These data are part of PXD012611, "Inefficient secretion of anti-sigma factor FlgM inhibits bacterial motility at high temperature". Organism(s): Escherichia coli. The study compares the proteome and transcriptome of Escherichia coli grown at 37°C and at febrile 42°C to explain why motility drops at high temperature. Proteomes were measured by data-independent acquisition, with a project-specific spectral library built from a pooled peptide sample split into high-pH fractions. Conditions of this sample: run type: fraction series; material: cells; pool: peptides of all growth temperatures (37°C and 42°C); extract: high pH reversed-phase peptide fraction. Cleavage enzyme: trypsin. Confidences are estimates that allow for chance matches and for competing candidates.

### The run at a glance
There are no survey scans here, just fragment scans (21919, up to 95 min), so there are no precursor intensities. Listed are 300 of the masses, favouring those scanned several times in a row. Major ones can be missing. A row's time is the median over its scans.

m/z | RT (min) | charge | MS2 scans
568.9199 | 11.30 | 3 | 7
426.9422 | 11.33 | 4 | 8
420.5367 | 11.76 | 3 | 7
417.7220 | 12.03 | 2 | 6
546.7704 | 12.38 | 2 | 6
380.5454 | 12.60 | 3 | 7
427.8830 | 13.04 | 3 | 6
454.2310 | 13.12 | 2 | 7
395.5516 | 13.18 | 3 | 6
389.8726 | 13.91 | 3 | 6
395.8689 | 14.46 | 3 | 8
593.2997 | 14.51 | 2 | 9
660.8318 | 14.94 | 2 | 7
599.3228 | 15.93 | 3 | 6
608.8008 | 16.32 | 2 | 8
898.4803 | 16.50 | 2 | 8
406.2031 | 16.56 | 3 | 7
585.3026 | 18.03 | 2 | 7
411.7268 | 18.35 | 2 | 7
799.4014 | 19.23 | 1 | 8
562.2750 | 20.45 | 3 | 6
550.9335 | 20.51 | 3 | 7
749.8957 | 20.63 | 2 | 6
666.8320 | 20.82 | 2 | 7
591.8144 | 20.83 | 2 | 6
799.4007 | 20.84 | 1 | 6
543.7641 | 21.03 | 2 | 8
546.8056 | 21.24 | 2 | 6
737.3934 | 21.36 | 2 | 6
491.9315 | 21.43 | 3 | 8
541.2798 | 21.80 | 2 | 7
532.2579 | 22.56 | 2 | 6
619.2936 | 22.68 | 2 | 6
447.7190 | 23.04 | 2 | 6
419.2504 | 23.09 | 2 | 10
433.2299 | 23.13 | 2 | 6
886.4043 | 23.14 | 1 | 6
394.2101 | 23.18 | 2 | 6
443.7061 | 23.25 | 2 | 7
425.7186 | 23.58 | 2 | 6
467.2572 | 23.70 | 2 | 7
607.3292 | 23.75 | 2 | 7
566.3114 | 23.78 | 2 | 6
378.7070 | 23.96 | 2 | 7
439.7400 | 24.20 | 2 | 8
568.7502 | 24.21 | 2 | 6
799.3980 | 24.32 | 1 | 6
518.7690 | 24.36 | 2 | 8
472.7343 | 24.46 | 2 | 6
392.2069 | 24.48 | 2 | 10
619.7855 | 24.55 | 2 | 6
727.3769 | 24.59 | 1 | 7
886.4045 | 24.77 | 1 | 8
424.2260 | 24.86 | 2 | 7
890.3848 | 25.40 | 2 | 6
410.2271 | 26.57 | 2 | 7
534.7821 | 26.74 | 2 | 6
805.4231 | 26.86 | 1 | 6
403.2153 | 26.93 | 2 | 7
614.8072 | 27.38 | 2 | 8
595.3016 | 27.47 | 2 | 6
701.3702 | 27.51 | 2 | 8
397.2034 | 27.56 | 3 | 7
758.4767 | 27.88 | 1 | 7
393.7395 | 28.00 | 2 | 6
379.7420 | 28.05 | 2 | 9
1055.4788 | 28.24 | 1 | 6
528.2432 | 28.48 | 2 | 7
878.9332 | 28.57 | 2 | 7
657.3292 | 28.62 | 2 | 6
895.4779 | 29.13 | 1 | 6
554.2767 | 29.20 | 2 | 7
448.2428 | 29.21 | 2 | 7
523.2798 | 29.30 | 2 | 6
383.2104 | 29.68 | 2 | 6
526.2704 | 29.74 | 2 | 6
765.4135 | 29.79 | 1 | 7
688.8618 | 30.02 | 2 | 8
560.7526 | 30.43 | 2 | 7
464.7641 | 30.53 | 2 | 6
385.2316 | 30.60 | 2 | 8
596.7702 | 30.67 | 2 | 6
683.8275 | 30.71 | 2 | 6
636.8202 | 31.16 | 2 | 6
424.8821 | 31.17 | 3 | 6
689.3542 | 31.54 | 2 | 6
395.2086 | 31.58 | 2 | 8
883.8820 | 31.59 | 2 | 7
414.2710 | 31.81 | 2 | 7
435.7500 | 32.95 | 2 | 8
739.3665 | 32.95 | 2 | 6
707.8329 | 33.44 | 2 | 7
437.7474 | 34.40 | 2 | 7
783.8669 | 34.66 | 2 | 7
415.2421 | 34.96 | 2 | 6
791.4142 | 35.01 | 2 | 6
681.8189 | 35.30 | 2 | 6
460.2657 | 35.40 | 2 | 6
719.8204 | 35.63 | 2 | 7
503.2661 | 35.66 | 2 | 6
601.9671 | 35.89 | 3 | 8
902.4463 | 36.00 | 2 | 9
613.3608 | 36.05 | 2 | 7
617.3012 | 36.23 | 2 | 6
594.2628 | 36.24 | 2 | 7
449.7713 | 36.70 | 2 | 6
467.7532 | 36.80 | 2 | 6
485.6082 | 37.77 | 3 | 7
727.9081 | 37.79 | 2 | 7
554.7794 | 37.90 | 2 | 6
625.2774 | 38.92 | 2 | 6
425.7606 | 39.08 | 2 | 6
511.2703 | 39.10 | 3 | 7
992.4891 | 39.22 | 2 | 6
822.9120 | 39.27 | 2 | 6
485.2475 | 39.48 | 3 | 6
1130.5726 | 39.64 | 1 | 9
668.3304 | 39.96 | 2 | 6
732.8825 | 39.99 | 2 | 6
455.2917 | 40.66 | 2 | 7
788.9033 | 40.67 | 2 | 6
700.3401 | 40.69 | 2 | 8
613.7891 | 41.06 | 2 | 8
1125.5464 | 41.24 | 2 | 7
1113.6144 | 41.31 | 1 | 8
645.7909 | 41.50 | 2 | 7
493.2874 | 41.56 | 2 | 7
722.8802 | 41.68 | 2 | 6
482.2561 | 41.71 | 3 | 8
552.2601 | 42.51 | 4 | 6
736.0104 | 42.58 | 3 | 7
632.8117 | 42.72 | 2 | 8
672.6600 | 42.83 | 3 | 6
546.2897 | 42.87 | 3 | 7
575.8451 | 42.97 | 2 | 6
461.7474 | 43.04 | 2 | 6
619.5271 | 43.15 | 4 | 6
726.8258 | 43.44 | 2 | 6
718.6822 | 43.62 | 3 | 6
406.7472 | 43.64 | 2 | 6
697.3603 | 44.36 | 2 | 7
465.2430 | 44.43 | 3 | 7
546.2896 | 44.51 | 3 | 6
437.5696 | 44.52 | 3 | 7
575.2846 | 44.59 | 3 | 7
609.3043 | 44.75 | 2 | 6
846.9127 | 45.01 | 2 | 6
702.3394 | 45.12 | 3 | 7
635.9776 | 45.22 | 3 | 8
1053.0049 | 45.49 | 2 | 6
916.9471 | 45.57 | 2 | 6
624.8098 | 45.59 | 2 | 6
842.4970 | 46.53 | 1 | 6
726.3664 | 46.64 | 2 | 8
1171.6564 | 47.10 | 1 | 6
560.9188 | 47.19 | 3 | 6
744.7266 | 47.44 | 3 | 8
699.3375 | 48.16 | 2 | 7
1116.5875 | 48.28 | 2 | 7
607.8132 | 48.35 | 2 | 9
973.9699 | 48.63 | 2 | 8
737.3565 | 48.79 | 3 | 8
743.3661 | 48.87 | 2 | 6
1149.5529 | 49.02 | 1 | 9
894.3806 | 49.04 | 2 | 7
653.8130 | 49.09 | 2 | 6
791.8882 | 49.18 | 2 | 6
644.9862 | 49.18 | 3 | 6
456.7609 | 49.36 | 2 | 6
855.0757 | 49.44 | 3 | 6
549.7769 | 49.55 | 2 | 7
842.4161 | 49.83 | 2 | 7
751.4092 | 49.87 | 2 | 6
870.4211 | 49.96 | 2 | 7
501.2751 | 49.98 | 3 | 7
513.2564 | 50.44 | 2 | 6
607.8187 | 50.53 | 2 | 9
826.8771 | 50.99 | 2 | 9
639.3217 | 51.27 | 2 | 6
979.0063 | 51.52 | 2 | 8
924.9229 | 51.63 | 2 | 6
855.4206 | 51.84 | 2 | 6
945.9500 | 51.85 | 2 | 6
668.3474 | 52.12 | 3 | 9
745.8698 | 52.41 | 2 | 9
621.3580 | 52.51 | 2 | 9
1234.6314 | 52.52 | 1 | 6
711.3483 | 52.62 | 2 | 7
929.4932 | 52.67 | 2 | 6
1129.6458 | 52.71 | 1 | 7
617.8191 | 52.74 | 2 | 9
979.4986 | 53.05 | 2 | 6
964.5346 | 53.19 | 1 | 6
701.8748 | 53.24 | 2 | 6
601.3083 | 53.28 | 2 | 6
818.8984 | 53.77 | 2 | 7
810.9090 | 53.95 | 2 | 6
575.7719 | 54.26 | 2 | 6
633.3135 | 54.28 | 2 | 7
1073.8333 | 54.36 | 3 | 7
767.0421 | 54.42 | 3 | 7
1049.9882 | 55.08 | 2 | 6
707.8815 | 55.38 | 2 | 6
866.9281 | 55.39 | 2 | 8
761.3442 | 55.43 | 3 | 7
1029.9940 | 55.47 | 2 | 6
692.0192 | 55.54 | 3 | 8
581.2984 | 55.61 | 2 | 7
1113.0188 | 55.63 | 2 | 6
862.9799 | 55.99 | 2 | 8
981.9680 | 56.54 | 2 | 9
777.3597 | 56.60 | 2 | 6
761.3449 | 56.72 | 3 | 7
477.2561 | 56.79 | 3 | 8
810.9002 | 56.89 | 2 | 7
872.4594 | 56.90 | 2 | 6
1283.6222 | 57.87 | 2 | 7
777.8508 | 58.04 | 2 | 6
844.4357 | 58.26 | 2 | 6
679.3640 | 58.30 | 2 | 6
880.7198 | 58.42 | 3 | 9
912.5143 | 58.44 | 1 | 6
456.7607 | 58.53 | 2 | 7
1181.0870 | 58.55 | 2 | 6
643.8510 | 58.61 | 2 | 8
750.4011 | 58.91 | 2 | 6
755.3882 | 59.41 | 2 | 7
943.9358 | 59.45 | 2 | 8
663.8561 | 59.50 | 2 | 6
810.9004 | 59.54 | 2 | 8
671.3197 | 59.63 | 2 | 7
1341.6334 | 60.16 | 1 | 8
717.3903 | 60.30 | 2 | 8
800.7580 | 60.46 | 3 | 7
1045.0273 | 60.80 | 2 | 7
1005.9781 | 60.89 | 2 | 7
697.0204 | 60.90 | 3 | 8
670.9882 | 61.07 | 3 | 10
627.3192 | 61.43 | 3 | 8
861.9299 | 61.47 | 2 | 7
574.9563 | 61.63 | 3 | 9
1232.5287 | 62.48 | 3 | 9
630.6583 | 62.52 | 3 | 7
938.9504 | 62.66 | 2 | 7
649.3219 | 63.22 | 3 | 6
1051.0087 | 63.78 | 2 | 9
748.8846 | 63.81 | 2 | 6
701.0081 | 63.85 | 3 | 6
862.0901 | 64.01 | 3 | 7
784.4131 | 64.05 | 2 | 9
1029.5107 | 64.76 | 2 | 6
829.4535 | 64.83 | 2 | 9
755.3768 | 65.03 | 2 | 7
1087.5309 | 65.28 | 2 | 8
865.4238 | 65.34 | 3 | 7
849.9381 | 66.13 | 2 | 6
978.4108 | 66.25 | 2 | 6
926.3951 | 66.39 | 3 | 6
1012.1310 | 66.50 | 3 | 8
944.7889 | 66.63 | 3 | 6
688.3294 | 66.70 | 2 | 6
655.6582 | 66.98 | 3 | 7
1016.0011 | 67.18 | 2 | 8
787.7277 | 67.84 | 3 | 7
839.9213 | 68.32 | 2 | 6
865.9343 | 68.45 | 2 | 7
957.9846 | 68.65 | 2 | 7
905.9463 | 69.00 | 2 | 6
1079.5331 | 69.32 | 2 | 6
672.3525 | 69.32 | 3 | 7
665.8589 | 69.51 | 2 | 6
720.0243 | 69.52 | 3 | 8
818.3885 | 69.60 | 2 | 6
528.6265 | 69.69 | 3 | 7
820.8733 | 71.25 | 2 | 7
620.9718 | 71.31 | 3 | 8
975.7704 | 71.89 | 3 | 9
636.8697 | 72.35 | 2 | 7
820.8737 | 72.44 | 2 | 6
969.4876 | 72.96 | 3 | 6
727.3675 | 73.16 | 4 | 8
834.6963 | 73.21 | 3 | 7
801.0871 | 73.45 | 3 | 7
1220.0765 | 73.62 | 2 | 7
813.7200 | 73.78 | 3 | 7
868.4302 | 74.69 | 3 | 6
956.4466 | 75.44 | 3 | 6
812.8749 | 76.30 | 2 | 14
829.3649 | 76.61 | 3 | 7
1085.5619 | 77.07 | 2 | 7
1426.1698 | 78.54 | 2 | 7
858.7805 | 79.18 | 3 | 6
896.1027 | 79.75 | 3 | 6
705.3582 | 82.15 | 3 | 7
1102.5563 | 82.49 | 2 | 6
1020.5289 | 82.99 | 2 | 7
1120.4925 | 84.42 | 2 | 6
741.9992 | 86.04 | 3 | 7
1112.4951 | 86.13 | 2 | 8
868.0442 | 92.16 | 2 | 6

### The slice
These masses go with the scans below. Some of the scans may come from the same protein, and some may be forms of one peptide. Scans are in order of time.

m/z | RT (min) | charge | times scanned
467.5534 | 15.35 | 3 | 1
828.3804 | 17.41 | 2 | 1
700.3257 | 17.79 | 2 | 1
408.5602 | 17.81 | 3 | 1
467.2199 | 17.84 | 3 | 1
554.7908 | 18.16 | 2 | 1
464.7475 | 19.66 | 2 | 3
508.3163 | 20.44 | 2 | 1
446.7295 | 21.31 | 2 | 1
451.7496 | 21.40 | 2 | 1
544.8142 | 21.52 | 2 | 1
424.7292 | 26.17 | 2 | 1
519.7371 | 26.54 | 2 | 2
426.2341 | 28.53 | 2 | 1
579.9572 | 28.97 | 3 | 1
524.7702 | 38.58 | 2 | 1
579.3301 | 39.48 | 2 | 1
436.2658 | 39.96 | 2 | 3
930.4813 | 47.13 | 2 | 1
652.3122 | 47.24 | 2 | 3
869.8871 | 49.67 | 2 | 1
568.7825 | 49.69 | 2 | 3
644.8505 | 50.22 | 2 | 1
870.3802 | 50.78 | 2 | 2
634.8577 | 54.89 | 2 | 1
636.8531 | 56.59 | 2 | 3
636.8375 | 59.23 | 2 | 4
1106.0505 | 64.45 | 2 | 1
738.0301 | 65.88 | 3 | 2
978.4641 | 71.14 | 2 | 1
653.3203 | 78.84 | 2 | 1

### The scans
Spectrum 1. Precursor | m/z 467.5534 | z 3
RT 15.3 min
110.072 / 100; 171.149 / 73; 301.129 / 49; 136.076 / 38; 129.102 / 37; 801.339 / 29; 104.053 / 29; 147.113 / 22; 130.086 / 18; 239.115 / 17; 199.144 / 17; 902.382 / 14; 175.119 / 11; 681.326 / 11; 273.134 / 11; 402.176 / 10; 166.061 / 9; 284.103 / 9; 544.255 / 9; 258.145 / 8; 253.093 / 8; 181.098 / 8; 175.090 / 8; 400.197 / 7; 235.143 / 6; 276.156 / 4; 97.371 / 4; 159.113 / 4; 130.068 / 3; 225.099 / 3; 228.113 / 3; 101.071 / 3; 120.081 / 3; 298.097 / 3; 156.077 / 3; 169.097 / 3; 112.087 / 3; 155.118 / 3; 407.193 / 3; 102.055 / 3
Putative IDs:
- VVYHTPC(+57.02)HMEK (99%)
Source protein: Anaerobic glycerol-3-phosphate dehydrogenase subunit C (glpC, P0A997)
Fragment ions: y(1) 147.113, y(2) 276.156, y(3) 407.193, y(4) 544.255, y(6) 801.339, y(7) 902.382, b(2) 199.144, y(1)-H2O 129.102, y(1)-NH3 130.086, y(2)-H2O 258.145, y(2)-NH3^2+ 130.068, a(2) 171.149, internal-HT 239.115, internal-YH-CO 273.134, internal-C(+57.02)H 298.097, internal-YH 301.129, internal-VYH 400.197, internal-YHT 402.176, Imm-E 102.055, Imm-M 104.053, Imm-H 110.072, Imm-Y 136.076

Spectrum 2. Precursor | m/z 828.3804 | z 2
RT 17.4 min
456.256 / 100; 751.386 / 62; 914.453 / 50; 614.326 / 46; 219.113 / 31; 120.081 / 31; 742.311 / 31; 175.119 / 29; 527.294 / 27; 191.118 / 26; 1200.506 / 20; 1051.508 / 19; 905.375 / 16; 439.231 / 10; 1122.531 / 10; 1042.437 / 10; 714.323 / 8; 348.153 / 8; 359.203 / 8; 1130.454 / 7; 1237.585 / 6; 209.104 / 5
Putative IDs:
- FAEADAHYHSAPPSR (99%)
Source protein: Sodium/proline symporter (putP, P07117)
Fragment ions: y(1) 175.119, y(3) 359.203, y(4) 456.256, y(5) 527.294, y(6) 614.326, y(7) 751.386, y(8) 914.453, y(9) 1051.508, b(2) 219.113, b(3) 348.153, b(7) 742.311, b(8) 905.375, b(9) 1042.437, b(11) 1200.506, y(4)-NH3 439.231, a(2) 191.118, a(7) 714.323, internal-AH 209.104, Imm-F 120.081

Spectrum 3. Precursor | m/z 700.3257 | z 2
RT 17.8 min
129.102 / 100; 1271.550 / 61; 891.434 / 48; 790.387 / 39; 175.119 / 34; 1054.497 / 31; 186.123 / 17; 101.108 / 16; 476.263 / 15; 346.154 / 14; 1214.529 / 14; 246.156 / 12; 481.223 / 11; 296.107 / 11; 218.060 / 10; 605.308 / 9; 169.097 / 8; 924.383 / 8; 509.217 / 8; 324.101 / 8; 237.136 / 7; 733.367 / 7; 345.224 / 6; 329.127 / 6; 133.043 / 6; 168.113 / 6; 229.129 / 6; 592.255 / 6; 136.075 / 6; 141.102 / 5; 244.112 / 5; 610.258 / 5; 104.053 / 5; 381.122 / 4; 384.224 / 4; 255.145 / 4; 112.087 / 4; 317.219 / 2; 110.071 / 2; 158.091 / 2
Putative IDs:
- KGC(+57.02)YTGQEMVAR (99%)
Source protein: tRNA-modifying protein YgfZ (ygfZ, P0ADE8)
Fragment ions: y(1) 175.119, y(2) 246.156, y(3) 345.224, y(4) 476.263, y(5) 605.308, y(6) 733.367, y(7) 790.387, y(8) 891.434, y(9) 1054.497, y(10) 1214.529, y(11) 1271.550, b(2) 186.123, b(3) 346.154, b(4) 509.217, b(5) 610.258, b(8) 924.383, y(1)-NH3 158.091, y(2)-NH3 229.129, b(2)-H2O 168.113, b(2)-NH3 169.097, b(3)-NH3 329.127, b(5)-H2O 592.255, a(1) 101.108, a(4) 481.223, internal-GC(+57.02) 218.060, internal-C(+57.02)Y-CO 296.107, internal-C(+57.02)Y 324.101, internal-GC(+57.02)Y 381.122, Imm-M 104.053, Imm-R-NH3 112.087, Imm-C(cam) 133.043, Imm-Y 136.075

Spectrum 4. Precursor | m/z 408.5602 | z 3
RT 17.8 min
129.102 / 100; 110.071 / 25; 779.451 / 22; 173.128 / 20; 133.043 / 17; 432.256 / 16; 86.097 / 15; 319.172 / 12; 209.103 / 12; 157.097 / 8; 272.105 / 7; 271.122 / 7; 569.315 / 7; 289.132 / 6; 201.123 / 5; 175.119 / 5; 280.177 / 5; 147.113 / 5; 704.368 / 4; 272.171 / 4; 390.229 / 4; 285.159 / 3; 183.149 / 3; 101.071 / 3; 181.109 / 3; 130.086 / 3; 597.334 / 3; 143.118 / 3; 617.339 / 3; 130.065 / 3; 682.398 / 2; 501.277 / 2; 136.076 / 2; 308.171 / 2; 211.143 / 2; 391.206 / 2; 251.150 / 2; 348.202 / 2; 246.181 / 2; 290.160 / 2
Putative IDs:
- GVC(+57.02)KPLHLGSR (99%)
Source protein: 1,4-dihydroxy-2-naphthoyl-CoA hydrolase (menI, P77781)
Fragment ions: y(1) 175.119, y(3) 319.172, y(4) 432.256, y(5) 569.315, y(5)^2+ 285.159, y(6) 682.398, y(7) 779.451, y(7)^2+ 390.229, b(2) 157.097, a(2) 129.102, a(3) 289.132, internal-PL-CO 183.149, internal-PL 211.143, internal-LH 251.150, internal-HLG 308.171, internal-PLH 348.202, Imm-L/I 86.097, Imm-H 110.071, Imm-C(cam) 133.043

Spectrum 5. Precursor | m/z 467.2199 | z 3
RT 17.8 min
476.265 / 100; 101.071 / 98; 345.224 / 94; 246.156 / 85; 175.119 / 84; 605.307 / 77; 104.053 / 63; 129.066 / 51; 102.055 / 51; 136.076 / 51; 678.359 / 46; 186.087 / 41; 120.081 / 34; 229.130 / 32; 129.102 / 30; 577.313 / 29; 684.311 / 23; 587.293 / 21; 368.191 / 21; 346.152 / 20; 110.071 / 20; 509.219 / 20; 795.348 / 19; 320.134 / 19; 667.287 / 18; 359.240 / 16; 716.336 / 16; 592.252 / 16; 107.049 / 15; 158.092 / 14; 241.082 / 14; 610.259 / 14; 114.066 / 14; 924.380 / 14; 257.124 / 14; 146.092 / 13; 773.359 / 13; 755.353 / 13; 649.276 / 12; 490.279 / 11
Same neutral mass as scan 3, at another charge and at about the same time. Recurring here: scan 3's b(4), b(5), b(8), y(1), y(2), y(3), y(4) and y(5).
Putative IDs:
- KGC(+57.02)YTGQEMVAR (99%)
Source protein: tRNA-modifying protein YgfZ (ygfZ, P0ADE8)
Fragment ions: y(1) 175.119, y(2) 246.156, y(3) 345.224, y(4) 476.265, y(5) 605.307, b(3) 346.152, b(4) 509.219, b(5) 610.259, b(6) 667.287, b(7) 795.348, b(8) 924.380, y(1)-NH3 158.092, y(2)-NH3 229.130, y(5)-H2O 587.293, y(6)-NH3 716.336, y(7)-NH3 773.359, b(5)-H2O 592.252, b(6)-H2O 649.276, internal-GQ 186.087, Imm-Q 101.071, Imm-E 102.055, Imm-M 104.053, Imm-Y 136.076
Another precursor seems to contribute: AGQTSMIAR, 2+, precursor 467.74. Ions: b(2) 129.066, b(3) 257.124, y(3) 359.240, y(4) 490.279, y(5) 577.313, y(6) 678.359

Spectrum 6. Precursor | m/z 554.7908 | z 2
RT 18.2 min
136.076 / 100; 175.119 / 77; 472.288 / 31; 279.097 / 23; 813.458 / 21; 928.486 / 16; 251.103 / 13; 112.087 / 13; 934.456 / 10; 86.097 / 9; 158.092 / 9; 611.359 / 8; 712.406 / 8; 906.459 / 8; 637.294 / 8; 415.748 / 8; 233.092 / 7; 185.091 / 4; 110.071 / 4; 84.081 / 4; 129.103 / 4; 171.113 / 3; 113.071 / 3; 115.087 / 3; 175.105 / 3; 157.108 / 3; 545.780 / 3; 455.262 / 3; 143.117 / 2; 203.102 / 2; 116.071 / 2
Putative IDs:
- YDTTRPSLR (90%)
Source protein: Anaerobic glycerol-3-phosphate dehydrogenase subunit C (glpC, P0A997)
Fragment ions: y(1) 175.119, y(4) 472.288, y(7)^2+ 415.748, b(2) 279.097, b(5) 637.294, b(8) 934.456, y(1)-H2O 157.108, y(1)-NH3 158.092, y(4)-NH3 455.262, y(5)-NH3 611.359, y(6)-NH3 712.406, y(7)-NH3 813.458, y(8)-NH3 928.486, a(2) 251.103, precursor-H2O^2+ 545.780, internal-PS 185.091, internal-TT 203.102, Imm-L/I 86.097, Imm-R-NH3 112.087, Imm-Y 136.076

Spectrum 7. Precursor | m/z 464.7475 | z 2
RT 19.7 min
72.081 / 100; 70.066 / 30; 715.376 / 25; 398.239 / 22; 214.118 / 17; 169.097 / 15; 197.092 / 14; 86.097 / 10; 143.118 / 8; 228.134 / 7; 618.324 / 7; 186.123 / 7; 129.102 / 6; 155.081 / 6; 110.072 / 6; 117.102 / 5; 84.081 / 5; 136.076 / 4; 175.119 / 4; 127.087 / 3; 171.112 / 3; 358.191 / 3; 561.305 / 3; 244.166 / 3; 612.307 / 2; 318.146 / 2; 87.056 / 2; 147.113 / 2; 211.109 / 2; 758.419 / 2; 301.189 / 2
Putative IDs:
- VNPGYPGPK (99%)
Source protein: Anaerobic glycerol-3-phosphate dehydrogenase subunit C (glpC, P0A997)
Fragment ions: y(1) 147.113, y(2) 244.166, y(3) 301.189, y(4) 398.239, y(5) 561.305, y(6) 618.324, y(7) 715.376, y(7)^2+ 358.191, b(2) 214.118, y(1)-H2O 129.102, b(2)-NH3 197.092, a(2) 186.123, internal-PG-CO 127.087, internal-PG 155.081, internal-PGY 318.146, Imm-P 70.066, Imm-V 72.081, Imm-K-NH3 84.081, Imm-N 87.056, Imm-Y 136.076

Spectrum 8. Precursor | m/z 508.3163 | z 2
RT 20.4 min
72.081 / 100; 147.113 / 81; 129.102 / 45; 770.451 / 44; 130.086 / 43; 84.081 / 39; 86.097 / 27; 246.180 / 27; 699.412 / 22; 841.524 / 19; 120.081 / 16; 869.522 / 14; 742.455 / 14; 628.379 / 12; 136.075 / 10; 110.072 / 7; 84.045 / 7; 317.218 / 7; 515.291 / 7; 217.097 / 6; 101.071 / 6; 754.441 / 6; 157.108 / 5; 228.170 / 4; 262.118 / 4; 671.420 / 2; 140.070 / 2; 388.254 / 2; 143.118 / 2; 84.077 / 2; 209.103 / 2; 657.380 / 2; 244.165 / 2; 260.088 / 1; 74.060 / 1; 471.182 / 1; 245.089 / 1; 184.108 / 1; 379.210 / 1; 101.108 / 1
Putative IDs:
- RTGTVLAAVK (99%)
Source protein: tRNA-modifying protein YgfZ (ygfZ, P0ADE8)
Fragment ions: y(1) 147.113, y(2) 246.180, y(3) 317.218, y(4) 388.254, b(5) 515.291, b(6) 628.379, b(7) 699.412, b(8) 770.451, b(9) 869.522, y(1)-H2O 129.102, y(1)-NH3 130.086, y(2)-H2O 228.170, y(9)-H2O 841.524, a(7) 671.420, a(8) 742.455, Imm-V 72.081, Imm-T 74.060, Imm-K-NH3 84.081, Imm-L/I 86.097, Imm-K 101.108

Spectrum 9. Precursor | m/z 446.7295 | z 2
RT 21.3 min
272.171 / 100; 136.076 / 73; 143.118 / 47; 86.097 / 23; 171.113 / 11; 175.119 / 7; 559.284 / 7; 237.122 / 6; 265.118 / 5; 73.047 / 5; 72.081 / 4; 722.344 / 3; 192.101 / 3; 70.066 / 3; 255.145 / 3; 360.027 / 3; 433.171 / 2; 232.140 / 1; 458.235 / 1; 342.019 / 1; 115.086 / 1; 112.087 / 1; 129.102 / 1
Putative IDs:
- GLYTADPR (99%)
Source protein: Glutamate 5-kinase (proB, P0A7B7)
Fragment ions: y(1) 175.119, y(2) 272.171, y(4) 458.235, y(5) 559.284, y(6) 722.344, b(2) 171.113, y(2)-NH3 255.145, a(2) 143.118, internal-YT-CO 237.122, internal-YT 265.118, Imm-P 70.066, Imm-L/I 86.097, Imm-R-NH3 112.087, Imm-Y 136.076

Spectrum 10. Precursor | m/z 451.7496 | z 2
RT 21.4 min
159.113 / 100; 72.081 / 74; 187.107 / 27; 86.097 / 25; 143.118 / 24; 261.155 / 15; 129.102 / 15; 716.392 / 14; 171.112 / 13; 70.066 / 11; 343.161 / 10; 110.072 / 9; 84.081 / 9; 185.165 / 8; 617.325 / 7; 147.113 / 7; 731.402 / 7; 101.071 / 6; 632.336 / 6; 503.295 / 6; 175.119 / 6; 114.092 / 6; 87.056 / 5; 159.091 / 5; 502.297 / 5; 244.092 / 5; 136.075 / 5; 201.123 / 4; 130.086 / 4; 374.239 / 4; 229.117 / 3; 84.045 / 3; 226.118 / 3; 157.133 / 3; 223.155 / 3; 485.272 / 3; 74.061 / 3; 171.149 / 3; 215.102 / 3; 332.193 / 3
Putative IDs:
- SVVDQINK (99%)
Source protein: Protein YhjJ (yhjJ, P37648)
Fragment ions: y(1) 147.113, y(2) 261.155, y(3) 374.239, y(4) 502.297, y(5) 617.325, y(6) 716.392, b(2) 187.107, y(1)-H2O 129.102, y(1)-NH3 130.086, y(4)-NH3 485.272, a(2) 159.113, internal-VD 215.102, internal-DQ 244.092, internal-VDQ 343.161, Imm-V 72.081, Imm-Q-NH3 84.045, Imm-K-NH3 84.081, Imm-L/I 86.097, Imm-N 87.056, Imm-Q 101.071

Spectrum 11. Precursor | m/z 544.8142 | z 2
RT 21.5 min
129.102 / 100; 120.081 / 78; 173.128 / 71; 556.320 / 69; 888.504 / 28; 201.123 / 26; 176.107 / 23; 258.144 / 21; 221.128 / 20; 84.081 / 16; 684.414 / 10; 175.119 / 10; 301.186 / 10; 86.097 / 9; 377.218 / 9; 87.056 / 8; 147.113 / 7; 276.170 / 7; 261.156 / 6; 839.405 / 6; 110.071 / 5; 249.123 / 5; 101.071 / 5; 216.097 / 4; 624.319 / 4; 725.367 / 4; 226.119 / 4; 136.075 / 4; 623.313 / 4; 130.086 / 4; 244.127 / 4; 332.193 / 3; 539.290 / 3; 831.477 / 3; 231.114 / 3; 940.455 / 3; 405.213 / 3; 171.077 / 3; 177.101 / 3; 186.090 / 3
Putative IDs:
- TVGFKPAGGVR (99%)
Source protein: Deoxyribose-phosphate aldolase (deoC, Q8XB36)
Fragment ions: y(1) 175.119, y(6) 556.320, y(7) 684.414, y(8) 831.477, y(9) 888.504, b(2) 201.123, b(3) 258.144, b(4) 405.213, y(6)-NH3 539.290, a(2) 173.128, a(4) 377.218, internal-PAG 226.119, internal-FK 276.170, Imm-K-NH3 84.081, Imm-F 120.081

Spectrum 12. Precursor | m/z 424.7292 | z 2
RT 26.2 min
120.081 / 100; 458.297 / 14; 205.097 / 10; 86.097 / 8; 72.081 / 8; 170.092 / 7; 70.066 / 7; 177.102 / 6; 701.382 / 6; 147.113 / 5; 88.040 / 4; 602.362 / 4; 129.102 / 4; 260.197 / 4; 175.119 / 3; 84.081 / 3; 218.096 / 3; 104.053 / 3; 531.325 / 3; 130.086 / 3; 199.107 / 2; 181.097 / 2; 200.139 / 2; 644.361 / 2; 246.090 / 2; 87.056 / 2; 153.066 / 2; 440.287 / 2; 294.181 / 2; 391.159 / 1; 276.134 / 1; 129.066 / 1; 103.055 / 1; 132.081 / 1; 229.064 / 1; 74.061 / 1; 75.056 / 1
Putative IDs:
- FGADPTLK (99%)
Source protein: D-alanyl-D-alanine carboxypeptidase DacB (dacB, P24228)
Fragment ions: y(1) 147.113, y(2) 260.197, y(4) 458.297, y(6) 644.361, y(7) 701.382, b(2) 205.097, b(3) 276.134, b(4) 391.159, y(1)-H2O 129.102, y(1)-NH3 130.086, y(4)-H2O 440.287, a(2) 177.102, internal-GA 129.066, internal-PT-H2O 181.097, internal-PT 199.107, Imm-P 70.066, Imm-T 74.061, Imm-K-NH3 84.081, Imm-L/I 86.097, Imm-D 88.040, Imm-F 120.081

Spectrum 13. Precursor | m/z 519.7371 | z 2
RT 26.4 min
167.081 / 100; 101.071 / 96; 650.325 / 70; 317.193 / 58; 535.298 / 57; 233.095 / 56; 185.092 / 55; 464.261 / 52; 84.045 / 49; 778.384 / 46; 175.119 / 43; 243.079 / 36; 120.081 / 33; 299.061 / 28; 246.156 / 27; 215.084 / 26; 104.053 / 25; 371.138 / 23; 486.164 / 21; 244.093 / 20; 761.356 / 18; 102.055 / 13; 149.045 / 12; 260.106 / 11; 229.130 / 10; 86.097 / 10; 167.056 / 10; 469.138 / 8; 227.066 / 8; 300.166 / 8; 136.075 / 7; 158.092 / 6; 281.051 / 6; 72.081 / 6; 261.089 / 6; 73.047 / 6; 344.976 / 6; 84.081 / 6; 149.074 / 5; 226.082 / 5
Putative IDs:
- EMQDAFAAR (99%)
Source protein: 3-ketoacyl-CoA thiolase (fadA, Q8X8J4)
Fragment ions: y(1) 175.119, y(2) 246.156, y(3) 317.193, y(4) 464.261, y(5) 535.298, y(6) 650.325, y(7) 778.384, b(2) 261.089, y(1)-NH3 158.092, y(2)-NH3 229.130, y(3)-NH3 300.166, y(7)-NH3 761.356, b(2)-H2O 243.079, b(3)-H2O 371.138, b(4)-H2O 486.164, a(1) 102.055, a(2) 233.095, internal-QD 244.093, internal-MQ 260.106, Imm-E-H2O 84.045, Imm-Q 101.071, Imm-M 104.053, Imm-F 120.081

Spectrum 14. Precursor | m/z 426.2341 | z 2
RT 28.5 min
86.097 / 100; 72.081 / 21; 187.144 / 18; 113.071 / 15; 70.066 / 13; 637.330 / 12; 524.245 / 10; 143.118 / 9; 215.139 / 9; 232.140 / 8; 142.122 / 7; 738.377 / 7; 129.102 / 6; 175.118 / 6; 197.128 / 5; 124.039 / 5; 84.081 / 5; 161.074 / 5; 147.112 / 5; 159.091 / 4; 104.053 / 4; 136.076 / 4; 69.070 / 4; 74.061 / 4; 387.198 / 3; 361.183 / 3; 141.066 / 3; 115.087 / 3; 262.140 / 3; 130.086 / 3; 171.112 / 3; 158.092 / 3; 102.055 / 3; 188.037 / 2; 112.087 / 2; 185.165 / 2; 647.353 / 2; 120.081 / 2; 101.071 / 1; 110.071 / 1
Putative IDs:
- ITLYEGR (99%)
Source protein: Ribosomal large subunit pseudouridine synthase E (rluE, Q8X724)
Fragment ions: y(1) 175.118, y(2) 232.140, y(3) 361.183, y(4) 524.245, y(5) 637.330, y(6) 738.377, b(2) 215.139, y(1)-NH3 158.092, b(2)-H2O 197.128, a(2) 187.144, Imm-T 74.061, Imm-L/I 86.097, Imm-E 102.055, Imm-R-NH3 112.087, Imm-Y 136.076

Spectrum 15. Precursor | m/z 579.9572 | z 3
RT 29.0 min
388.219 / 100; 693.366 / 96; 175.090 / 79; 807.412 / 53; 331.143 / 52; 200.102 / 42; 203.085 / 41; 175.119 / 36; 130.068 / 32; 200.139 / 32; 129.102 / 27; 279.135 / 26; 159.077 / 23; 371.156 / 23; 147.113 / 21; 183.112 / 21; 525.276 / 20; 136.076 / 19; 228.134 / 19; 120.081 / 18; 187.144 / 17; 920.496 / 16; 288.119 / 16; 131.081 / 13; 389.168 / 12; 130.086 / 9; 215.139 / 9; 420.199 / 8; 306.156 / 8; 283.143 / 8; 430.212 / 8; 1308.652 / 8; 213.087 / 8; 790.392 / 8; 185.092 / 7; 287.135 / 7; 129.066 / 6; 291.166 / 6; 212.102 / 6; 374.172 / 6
Putative IDs:
- MAQVSAETINPAHPGSK (99%)
Source protein: Protease 3 (ptrA, Q8X6M8)
Fragment ions: y(1) 147.113, y(3) 291.166, y(4) 388.219, y(5) 525.276, y(7) 693.366, y(8) 807.412, y(9) 920.496, y(13) 1308.652, b(2) 203.085, b(3) 331.143, b(4) 430.212, y(1)-H2O 129.102, y(1)-NH3 130.086, a(2) 175.090, internal-SA-CO 131.081, internal-SA 159.077, internal-TI-CO 187.144, internal-AQ 200.102, internal-QV-CO 200.139, internal-NP 212.102, internal-TI 215.139, internal-QV 228.134, internal-SAE 288.119, internal-PAH 306.156, internal-SAET 389.168, internal-NPAH 420.199

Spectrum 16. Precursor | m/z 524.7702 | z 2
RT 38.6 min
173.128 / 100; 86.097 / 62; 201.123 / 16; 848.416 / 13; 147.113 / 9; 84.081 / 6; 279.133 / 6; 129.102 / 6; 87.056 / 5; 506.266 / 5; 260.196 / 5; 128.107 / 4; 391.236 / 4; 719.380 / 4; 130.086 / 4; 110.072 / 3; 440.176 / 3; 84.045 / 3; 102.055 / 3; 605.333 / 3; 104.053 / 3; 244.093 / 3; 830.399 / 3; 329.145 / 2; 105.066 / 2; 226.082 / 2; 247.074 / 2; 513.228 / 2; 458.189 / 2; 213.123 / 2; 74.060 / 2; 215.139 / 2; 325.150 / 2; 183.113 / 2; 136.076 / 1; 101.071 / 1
Putative IDs:
- SIENVDMLK (99%)
Source protein: Sodium/proline symporter (putP, P07117)
Fragment ions: y(1) 147.113, y(2) 260.196, y(3) 391.236, y(4) 506.266, y(5) 605.333, y(6) 719.380, y(7) 848.416, b(2) 201.123, y(1)-H2O 129.102, y(1)-NH3 130.086, y(7)-H2O 830.399, b(2)-H2O 183.113, a(2) 173.128, internal-EN-H2O 226.082, internal-EN 244.093, internal-DM 247.074, internal-NVD 329.145, internal-ENVD 458.189, Imm-E-H2O 84.045, Imm-K-NH3 84.081, Imm-L/I 86.097, Imm-N 87.056, Imm-E 102.055, Imm-M 104.053

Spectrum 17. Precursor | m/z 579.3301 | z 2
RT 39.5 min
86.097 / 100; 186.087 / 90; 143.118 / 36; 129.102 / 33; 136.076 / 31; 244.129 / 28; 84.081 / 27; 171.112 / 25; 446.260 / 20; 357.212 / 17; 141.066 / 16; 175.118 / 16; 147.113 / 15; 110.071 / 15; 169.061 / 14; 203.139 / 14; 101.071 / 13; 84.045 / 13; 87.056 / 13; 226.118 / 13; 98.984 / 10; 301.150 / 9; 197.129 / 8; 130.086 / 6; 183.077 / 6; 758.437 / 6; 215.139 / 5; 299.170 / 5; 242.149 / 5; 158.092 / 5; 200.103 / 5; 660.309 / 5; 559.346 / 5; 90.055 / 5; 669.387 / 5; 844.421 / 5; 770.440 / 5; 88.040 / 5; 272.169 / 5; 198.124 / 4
Putative IDs:
- ANLTAQIN(+0.98)KLA (98%)
Source protein: Small ribosomal subunit protein bS20 (rpsT, P0A7U9)
Fragment ions: y(1) 90.055, y(2) 203.139, y(4) 446.260, y(5) 559.346, y(7) 758.437, b(2) 186.087, b(3) 299.170, b(2)-NH3 169.061, a(2) 158.092, internal-TAQ 301.150, internal-IN(+0.98)K 357.212, Imm-Q-NH3 84.045, Imm-K-NH3 84.081, Imm-L/I 86.097, Imm-N 87.056, Imm-Q 101.071

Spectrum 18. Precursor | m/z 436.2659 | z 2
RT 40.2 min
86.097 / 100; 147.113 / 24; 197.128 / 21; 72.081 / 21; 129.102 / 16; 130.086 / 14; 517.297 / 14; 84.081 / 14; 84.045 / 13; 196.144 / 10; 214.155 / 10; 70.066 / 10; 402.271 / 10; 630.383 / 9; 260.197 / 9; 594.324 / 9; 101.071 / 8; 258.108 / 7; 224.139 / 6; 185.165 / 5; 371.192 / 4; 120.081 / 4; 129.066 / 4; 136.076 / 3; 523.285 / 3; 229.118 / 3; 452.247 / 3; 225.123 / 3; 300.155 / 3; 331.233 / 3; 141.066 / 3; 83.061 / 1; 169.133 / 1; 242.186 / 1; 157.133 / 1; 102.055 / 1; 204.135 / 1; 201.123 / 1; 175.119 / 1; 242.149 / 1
Putative IDs:
- QLLDAALK (99%)
Source protein: Anaerobic glycerol-3-phosphate dehydrogenase subunit C (glpC, P0A997)
Fragment ions: y(1) 147.113, y(2) 260.197, y(3) 331.233, y(4) 402.271, y(5) 517.297, y(6) 630.383, b(2) 242.149, y(1)-H2O 129.102, y(1)-NH3 130.086, y(2)-H2O 242.186, b(2)-H2O 224.139, b(2)-NH3 225.123, b(4)-H2O 452.247, b(5)-H2O 523.285, b(6)-H2O 594.324, a(1) 101.071, a(2) 214.155, internal-LD-CO 201.123, internal-LD 229.118, internal-DAA 258.108, internal-LDA 300.155, internal-LDAA 371.192, Imm-Q-NH3 84.045, Imm-K-NH3 84.081, Imm-L/I 86.097

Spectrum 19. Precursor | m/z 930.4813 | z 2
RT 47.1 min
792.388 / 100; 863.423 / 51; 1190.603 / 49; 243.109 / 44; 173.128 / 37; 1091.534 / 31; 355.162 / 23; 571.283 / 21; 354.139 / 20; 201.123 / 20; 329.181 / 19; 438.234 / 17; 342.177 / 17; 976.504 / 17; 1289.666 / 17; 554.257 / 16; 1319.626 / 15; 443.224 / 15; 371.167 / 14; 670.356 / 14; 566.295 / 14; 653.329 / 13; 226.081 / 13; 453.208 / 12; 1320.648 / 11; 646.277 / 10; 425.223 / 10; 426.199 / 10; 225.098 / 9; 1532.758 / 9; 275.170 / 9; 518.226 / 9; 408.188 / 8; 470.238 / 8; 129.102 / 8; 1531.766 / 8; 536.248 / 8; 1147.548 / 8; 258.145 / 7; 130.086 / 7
Putative IDs:
- SLQNQVVDIAPEQYQK (99%)
Source protein: Protein YhjJ (yhjJ, P37648)
Fragment ions: y(2) 275.170, y(3) 438.234, y(4) 566.295, y(6) 792.388, y(7) 863.423, y(8) 976.504, y(9) 1091.534, y(10) 1190.603, y(11) 1289.666, y(13) 1531.766, b(2) 201.123, b(3) 329.181, b(4) 443.224, b(5) 571.283, b(6) 670.356, y(1)-H2O 129.102, y(1)-NH3 130.086, y(2)-NH3 258.145, b(4)-NH3 426.199, b(5)-NH3 554.257, b(6)-NH3 653.329, a(2) 173.128, internal-QN 243.109, internal-NQV 342.177, internal-PEQ 355.162, internal-QNQ 371.167, internal-QNQV 470.238, internal-PEQY 518.226, internal-PEQYQ 646.277, y(13) iso1 1532.758

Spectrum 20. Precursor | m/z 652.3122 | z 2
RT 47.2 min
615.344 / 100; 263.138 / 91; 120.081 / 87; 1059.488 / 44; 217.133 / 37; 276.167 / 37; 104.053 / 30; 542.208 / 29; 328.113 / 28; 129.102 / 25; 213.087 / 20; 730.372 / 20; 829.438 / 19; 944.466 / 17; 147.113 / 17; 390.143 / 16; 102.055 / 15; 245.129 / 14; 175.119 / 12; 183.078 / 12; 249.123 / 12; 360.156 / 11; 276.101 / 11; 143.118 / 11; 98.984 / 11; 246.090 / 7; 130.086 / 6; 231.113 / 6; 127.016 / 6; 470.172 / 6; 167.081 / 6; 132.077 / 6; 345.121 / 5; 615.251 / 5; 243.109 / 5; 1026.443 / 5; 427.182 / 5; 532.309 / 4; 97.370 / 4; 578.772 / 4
Putative IDs: no peptide assigned

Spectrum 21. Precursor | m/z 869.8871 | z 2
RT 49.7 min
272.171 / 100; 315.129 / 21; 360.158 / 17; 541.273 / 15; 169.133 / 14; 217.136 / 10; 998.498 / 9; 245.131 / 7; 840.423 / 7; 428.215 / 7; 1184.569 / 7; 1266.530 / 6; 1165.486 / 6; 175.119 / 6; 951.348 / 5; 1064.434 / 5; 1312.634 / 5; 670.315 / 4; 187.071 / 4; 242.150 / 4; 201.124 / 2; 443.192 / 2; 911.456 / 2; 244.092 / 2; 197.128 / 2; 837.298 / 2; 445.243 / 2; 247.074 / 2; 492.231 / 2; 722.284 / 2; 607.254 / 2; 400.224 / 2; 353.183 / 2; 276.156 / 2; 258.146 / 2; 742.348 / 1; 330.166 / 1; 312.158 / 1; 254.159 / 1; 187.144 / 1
Putative IDs:
- LMDLTTLNDDDTDEK (99%)
Source protein: Deoxyribose-phosphate aldolase (deoC, Q8XB36)
Fragment ions: y(2) 276.156, y(4) 492.231, y(5) 607.254, y(6) 722.284, y(7) 837.298, y(8) 951.348, y(9) 1064.434, y(10) 1165.486, y(11) 1266.530, b(2) 245.131, b(3) 360.158, y(2)-H2O 258.146, a(2) 217.136, internal-DLT-H2O 312.158, internal-DLT 330.166
Another precursor seems to contribute: ADQIQWSAGIEPGDPR, 2+, precursor 870.42. Ions: y(1) 175.119, b(2) 187.071, y(2) 272.171, b(3) 315.129, b(4) 428.215, y(5) 541.273, y(6) 670.315, b(6) 742.348, y(8) 840.423, y(9) 911.456, y(11) 1184.569, y(12) 1312.634

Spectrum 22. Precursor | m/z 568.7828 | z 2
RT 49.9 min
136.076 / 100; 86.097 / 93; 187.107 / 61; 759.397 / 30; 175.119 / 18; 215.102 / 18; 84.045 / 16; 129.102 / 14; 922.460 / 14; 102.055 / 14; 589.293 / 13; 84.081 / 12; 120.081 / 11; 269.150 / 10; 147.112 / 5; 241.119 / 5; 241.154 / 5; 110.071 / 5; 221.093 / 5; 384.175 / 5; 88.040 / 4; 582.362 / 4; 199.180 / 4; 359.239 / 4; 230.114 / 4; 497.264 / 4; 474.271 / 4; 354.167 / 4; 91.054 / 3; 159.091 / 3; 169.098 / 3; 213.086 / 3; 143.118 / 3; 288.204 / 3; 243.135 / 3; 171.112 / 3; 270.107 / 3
Putative IDs:
- DVYGIDDALR (99%)
Source protein: Glutamate 5-kinase (proB, P0A7B7)
Fragment ions: y(1) 175.119, y(2) 288.204, y(3) 359.239, y(4) 474.271, y(5) 589.293, y(7) 759.397, y(8) 922.460, b(2) 215.102, a(1) 88.040, a(2) 187.107, internal-GI-CO 143.118, internal-GI 171.112, internal-YG 221.093, Imm-L/I 86.097, Imm-Y 136.076

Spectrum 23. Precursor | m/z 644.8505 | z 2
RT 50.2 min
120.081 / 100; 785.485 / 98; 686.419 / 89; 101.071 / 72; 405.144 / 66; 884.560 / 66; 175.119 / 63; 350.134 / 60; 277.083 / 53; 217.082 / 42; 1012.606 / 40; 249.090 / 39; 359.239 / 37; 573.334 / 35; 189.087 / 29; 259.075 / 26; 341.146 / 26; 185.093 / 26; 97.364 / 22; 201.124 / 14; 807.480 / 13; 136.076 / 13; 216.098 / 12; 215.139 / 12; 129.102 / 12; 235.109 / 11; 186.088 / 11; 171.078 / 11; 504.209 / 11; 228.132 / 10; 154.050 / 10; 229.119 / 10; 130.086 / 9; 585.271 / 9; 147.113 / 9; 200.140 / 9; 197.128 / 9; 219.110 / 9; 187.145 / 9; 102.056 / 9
Putative IDs:
- M(+15.99)EQVVIVDAIR (99%)
Source protein: 3-ketoacyl-CoA thiolase (fadA, Q8X8J4)
Fragment ions: y(1) 175.119, y(3) 359.239, y(5) 573.334, y(6) 686.419, y(7) 785.485, y(8) 884.560, y(9) 1012.606, b(2) 277.083, b(3) 405.144, b(4) 504.209, b(2)-H2O 259.075, b(3)-CH4SO 341.146, b(5)-H2O 585.271, a(2) 249.090, internal-QV-CO 200.140, internal-QV 228.132, Imm-Q 101.071, Imm-E 102.056

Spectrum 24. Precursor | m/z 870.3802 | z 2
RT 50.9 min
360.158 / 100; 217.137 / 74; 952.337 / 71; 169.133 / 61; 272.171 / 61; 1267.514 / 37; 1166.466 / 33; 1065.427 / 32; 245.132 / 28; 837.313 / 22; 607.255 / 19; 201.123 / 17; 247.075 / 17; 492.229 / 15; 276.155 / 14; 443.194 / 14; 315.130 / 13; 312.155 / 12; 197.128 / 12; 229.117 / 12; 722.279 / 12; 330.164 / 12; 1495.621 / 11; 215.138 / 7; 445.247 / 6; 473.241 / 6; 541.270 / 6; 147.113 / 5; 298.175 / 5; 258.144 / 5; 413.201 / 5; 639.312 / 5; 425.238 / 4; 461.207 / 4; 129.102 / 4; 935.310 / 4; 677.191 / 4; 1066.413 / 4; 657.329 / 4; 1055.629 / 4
Relative to scan 21, the neutral mass is about 0.99 Da heavier. Recurring here: scan 21's b(2), b(3), y(2), y(4), y(5), y(6) and y(7). Shifted by that mass: that scan's y(8) to 952.337, y(9) to 1065.427, y(10) to 1166.466, y(11) to 1267.514.
Putative IDs:
- LMDLTTLN(+0.98)DDDTDEK (99%)
Source protein: Deoxyribose-phosphate aldolase (deoC, Q8XB36)
Fragment ions: y(1) 147.113, y(2) 276.155, y(4) 492.229, y(5) 607.255, y(6) 722.279, y(7) 837.313, y(8) 952.337, y(9) 1065.427, y(10) 1166.466, y(11) 1267.514, y(13) 1495.621, b(2) 245.132, b(3) 360.158, b(4) 473.241, y(1)-H2O 129.102, y(2)-H2O 258.144, y(8)-NH3 935.310, b(6)-H2O 657.329, a(2) 217.137, a(4) 445.247, internal-LT-H2O 197.128, internal-DL-CO 201.123, internal-LT 215.138, internal-DL 229.117, internal-MD 247.075, internal-DLT-H2O 312.155, internal-DLT 330.164, internal-MDLT 461.207

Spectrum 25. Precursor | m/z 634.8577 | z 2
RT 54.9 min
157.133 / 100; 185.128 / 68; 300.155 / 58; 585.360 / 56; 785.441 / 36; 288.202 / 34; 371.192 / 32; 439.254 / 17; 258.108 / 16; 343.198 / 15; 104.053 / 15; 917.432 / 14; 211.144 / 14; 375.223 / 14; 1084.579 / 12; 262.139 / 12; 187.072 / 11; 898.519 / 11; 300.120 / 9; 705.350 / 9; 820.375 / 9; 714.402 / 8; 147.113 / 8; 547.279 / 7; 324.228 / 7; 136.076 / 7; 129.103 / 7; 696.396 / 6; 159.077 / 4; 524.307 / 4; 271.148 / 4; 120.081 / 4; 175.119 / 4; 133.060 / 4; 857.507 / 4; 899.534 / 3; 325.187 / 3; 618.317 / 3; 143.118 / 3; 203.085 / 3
Putative IDs:
- LADAIAEPLLDK (99%)
Source protein: Protease 3 (ptrA, Q8X6M8)
Fragment ions: y(1) 147.113, y(2) 262.139, y(3) 375.223, y(5) 585.360, y(6) 714.402, y(7) 785.441, y(8) 898.519, y(10) 1084.579, b(2) 185.128, b(3) 300.155, b(4) 371.192, y(1)-H2O 129.103, y(6)-H2O 696.396, a(2) 157.133, a(4) 343.198, internal-AD-CO 159.077, internal-AD 187.072, internal-PL 211.144, internal-ADA 258.108, internal-PLL 324.228, internal-PLLD 439.254

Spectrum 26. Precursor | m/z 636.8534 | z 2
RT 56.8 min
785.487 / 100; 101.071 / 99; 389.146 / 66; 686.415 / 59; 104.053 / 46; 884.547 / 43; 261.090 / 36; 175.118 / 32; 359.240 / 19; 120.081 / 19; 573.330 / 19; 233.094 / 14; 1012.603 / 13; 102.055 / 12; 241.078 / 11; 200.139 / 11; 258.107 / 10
Against scan 23, the neutral mass is about 15.99 Da lighter. Recurring here: that scan's y(1), y(3), y(5), y(6), y(7), y(8) and y(9). Shifted by that mass: that scan's b(2) to 261.090, b(3) to 389.146.
Putative IDs:
- MEQVVIVDAIR (99%)
Source protein: 3-ketoacyl-CoA thiolase (fadA, Q8X8J4)
Fragment ions: y(1) 175.118, y(3) 359.240, y(5) 573.330, y(6) 686.415, y(7) 785.487, y(8) 884.547, y(9) 1012.603, b(2) 261.090, b(3) 389.146, a(2) 233.094, internal-EQ 258.107, Imm-Q 101.071, Imm-E 102.055, Imm-M 104.053

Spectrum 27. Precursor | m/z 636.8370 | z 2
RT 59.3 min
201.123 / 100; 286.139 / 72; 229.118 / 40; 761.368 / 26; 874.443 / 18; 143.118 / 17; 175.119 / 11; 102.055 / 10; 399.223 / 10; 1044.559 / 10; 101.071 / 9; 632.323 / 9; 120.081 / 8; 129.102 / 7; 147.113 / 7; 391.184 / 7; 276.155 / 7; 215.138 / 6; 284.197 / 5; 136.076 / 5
Putative IDs:
- DLGLIEQIDEK (99%)
Source protein: 3-ketoacyl-CoA thiolase (fadA, Q8X8J4)
Fragment ions: y(1) 147.113, y(2) 276.155, y(3) 391.184, y(5) 632.323, y(6) 761.368, y(7) 874.443, y(9) 1044.559, b(2) 229.118, b(3) 286.139, b(4) 399.223, y(1)-H2O 129.102, a(2) 201.123, internal-LGL 284.197, Imm-Q 101.071, Imm-E 102.055

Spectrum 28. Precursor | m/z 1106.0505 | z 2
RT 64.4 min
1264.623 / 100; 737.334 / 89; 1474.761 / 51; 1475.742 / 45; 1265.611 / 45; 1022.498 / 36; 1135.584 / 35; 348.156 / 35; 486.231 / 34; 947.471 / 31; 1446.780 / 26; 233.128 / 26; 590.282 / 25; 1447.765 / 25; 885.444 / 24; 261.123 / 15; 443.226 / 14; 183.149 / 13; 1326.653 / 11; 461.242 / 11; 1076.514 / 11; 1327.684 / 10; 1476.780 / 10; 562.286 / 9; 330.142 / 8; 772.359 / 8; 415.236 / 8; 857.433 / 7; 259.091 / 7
Putative IDs:
- VRDDANTLHIEPLPYSLEE (90%)
Source protein: tRNA-modifying protein YgfZ (ygfZ, P0ADE8)
Fragment ions: y(6) 737.334, y(8) 947.471, y(9) 1076.514, y(11) 1326.653, b(4) 486.231, b(7) 772.359, b(8) 885.444, b(9) 1022.498, b(10) 1135.584, b(11) 1264.623, b(13) 1474.761, y(2)-H2O 259.091, internal-PY-CO 233.128, internal-PY 261.123, internal-PYS-H2O 330.142, internal-PYS 348.156, internal-LPYS 461.242, internal-PYSLE 590.282

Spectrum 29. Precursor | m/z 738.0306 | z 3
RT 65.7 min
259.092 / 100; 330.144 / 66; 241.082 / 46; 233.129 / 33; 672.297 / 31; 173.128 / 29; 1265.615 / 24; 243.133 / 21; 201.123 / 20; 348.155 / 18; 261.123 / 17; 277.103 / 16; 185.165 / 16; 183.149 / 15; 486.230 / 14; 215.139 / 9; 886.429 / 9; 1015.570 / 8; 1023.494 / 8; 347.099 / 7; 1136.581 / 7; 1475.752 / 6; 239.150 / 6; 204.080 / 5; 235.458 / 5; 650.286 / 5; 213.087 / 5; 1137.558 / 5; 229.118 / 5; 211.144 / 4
Compared with scan 28, this peptide measures about 0.98 Da heavier. Shared peaks include scan 28's b(4). Shifted by that mass: scan 28's b(8) to 886.429, b(9) to 1023.494, b(10) to 1136.581, b(11) to 1265.615, b(13) to 1475.752.
Putative IDs:
- VRDDAN(+0.98)TLHIEPLPYSLEE (90%)
Source protein: tRNA-modifying protein YgfZ (ygfZ, P0ADE8)
Fragment ions: y(2) 277.103, b(4) 486.230, b(6) 672.297, b(8) 886.429, b(9) 1023.494, b(10) 1136.581, b(11) 1265.615, b(13) 1475.752, y(2)-H2O 259.092, b(2)-NH3 239.150, internal-PYS-H2O 330.144, internal-PYS 348.155

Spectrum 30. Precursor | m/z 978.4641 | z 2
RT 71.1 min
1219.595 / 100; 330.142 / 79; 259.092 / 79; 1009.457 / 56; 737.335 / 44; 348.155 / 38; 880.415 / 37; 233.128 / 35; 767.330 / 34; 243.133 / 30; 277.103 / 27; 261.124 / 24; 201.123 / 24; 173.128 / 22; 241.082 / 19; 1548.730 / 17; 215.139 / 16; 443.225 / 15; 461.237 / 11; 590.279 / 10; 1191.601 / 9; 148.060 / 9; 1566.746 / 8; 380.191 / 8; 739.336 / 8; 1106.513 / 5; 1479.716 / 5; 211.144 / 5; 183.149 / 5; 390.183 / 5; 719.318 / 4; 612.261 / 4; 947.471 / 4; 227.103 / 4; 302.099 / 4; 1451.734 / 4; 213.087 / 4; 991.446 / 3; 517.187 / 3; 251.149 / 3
Against scan 28, the neutral mass is about 255.17 Da lighter. The peaks in common include that scan's y(6) and y(8). Shifted by that mass: that scan's b(7) to 517.187 (b(5) here), b(9) to 767.330 (b(7) here), b(10) to 880.415 (b(8) here), b(11) to 1009.457 (b(9) here), b(13) to 1219.595 (b(11) here).
Putative IDs:
- DDANTLHIEPLPYSLEE (99%)
Source protein: tRNA-modifying protein YgfZ (ygfZ, P0ADE8)
Fragment ions: y(1) 148.060, y(2) 277.103, y(3) 390.183, y(6) 737.335, y(8) 947.471, b(3) 302.099, b(5) 517.187, b(7) 767.330, b(8) 880.415, b(9) 1009.457, b(10) 1106.513, b(11) 1219.595, b(13) 1479.716, b(14) 1566.746, y(2)-H2O 259.092, y(6)-H2O 719.318, b(6)-H2O 612.261, b(9)-H2O 991.446, b(14)-H2O 1548.730, a(7) 739.336, a(11) 1191.601, internal-SL-CO 173.128, internal-PL-CO 183.149, internal-SL 201.123, internal-PL 211.144, internal-TL 215.139, internal-EP 227.103, internal-PY-CO 233.128, internal-IE 243.133, internal-LH 251.149, internal-PY 261.124, internal-PYS-H2O 330.142, internal-PYS 348.155, internal-HIE 380.191, internal-LPYS 461.237, internal-PYSLE 590.279

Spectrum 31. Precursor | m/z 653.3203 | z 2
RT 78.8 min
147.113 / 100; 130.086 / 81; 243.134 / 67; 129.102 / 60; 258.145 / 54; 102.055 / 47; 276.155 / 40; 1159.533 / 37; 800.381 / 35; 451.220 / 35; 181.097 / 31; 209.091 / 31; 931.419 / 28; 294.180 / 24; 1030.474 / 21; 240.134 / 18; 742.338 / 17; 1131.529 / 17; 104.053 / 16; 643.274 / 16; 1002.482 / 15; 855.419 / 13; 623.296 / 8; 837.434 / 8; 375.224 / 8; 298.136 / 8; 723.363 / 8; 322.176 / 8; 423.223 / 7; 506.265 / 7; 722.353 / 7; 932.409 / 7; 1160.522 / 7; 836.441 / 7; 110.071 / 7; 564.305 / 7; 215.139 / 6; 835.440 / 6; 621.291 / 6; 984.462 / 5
Putative IDs: unidentified

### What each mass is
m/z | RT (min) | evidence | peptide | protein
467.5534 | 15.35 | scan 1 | VVYHTPC(+57.02)HMEK | glpC
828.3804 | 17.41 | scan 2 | FAEADAHYHSAPPSR | putP
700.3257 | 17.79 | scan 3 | KGC(+57.02)YTGQEMVAR | ygfZ
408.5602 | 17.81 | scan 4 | GVC(+57.02)KPLHLGSR | menI
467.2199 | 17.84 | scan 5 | KGC(+57.02)YTGQEMVAR | ygfZ
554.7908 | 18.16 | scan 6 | YDTTRPSLR | glpC
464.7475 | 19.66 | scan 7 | VNPGYPGPK | glpC
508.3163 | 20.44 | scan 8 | RTGTVLAAVK | ygfZ
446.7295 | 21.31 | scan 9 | GLYTADPR | proB
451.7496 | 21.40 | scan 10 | SVVDQINK | yhjJ
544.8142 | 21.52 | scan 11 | TVGFKPAGGVR | deoC
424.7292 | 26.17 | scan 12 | FGADPTLK | dacB
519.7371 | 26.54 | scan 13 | EMQDAFAAR | fadA
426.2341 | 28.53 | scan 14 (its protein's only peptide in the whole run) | ITLYEGR | rluE (rests on one peptide)
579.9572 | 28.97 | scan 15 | MAQVSAETINPAHPGSK | ptrA
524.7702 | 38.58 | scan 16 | SIENVDMLK | putP
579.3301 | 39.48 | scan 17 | ANLTAQIN(+0.98)KLA | rpsT
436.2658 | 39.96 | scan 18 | QLLDAALK | glpC
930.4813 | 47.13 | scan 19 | SLQNQVVDIAPEQYQK | yhjJ
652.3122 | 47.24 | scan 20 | unknown | -
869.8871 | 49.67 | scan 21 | LMDLTTLNDDDTDEK | deoC
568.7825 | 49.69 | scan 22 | DVYGIDDALR | proB
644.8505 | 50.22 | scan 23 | M(+15.99)EQVVIVDAIR | fadA
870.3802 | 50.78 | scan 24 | LMDLTTLN(+0.98)DDDTDEK | deoC
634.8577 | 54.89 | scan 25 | LADAIAEPLLDK | ptrA
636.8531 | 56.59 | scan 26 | MEQVVIVDAIR | fadA
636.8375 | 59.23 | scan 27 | DLGLIEQIDEK | fadA
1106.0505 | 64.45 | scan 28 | VRDDANTLHIEPLPYSLEE | ygfZ
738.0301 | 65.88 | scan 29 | VRDDAN(+0.98)TLHIEPLPYSLEE | ygfZ
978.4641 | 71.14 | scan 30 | DDANTLHIEPLPYSLEE | ygfZ
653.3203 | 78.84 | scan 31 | unknown | -

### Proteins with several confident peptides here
- Scans 1, 6, 7 and 18: 4 peptides of Anaerobic glycerol-3-phosphate dehydrogenase subunit C (glpC, P0A997). These scans cover residues 24-32, 83-91, 123-130 and 293-303 of its 396 residues.
- Scans 2 and 16: 2 peptides of Sodium/proline symporter (putP, P07117). These scans cover residues 223-231 and 484-498 of its 502 residues.
- Scans 3, 5, 8, 28, 29 and 30: 4 peptides of tRNA-modifying protein YgfZ (ygfZ, P0ADE8). These scans cover residues 226-237, 275-284 and 308-326 of its 326 residues.
- Scans 9 and 22: 2 peptides of Glutamate 5-kinase (proB, P0A7B7). These scans cover residues 173-180 and 190-199 of its 367 residues.
- Scans 10 and 19: 2 peptides of Protein YhjJ (yhjJ, P37648). These scans cover residues 230-237 and 404-419 of its 498 residues.
- Scans 11, 21 and 24: 2 peptides of Deoxyribose-phosphate aldolase (deoC, Q8XB36). These scans cover residues 14-28 and 197-207 of its 259 residues.
- Scans 13, 23, 26 and 27: 3 peptides of 3-ketoacyl-CoA thiolase (fadA, Q8X8J4). These scans cover residues 1-11, 163-171 and 321-331 of its 387 residues.
- Scans 15 and 25: 2 peptides of Protease 3 (ptrA, Q8X6M8). These scans cover residues 145-156 and 181-197 of its 962 residues.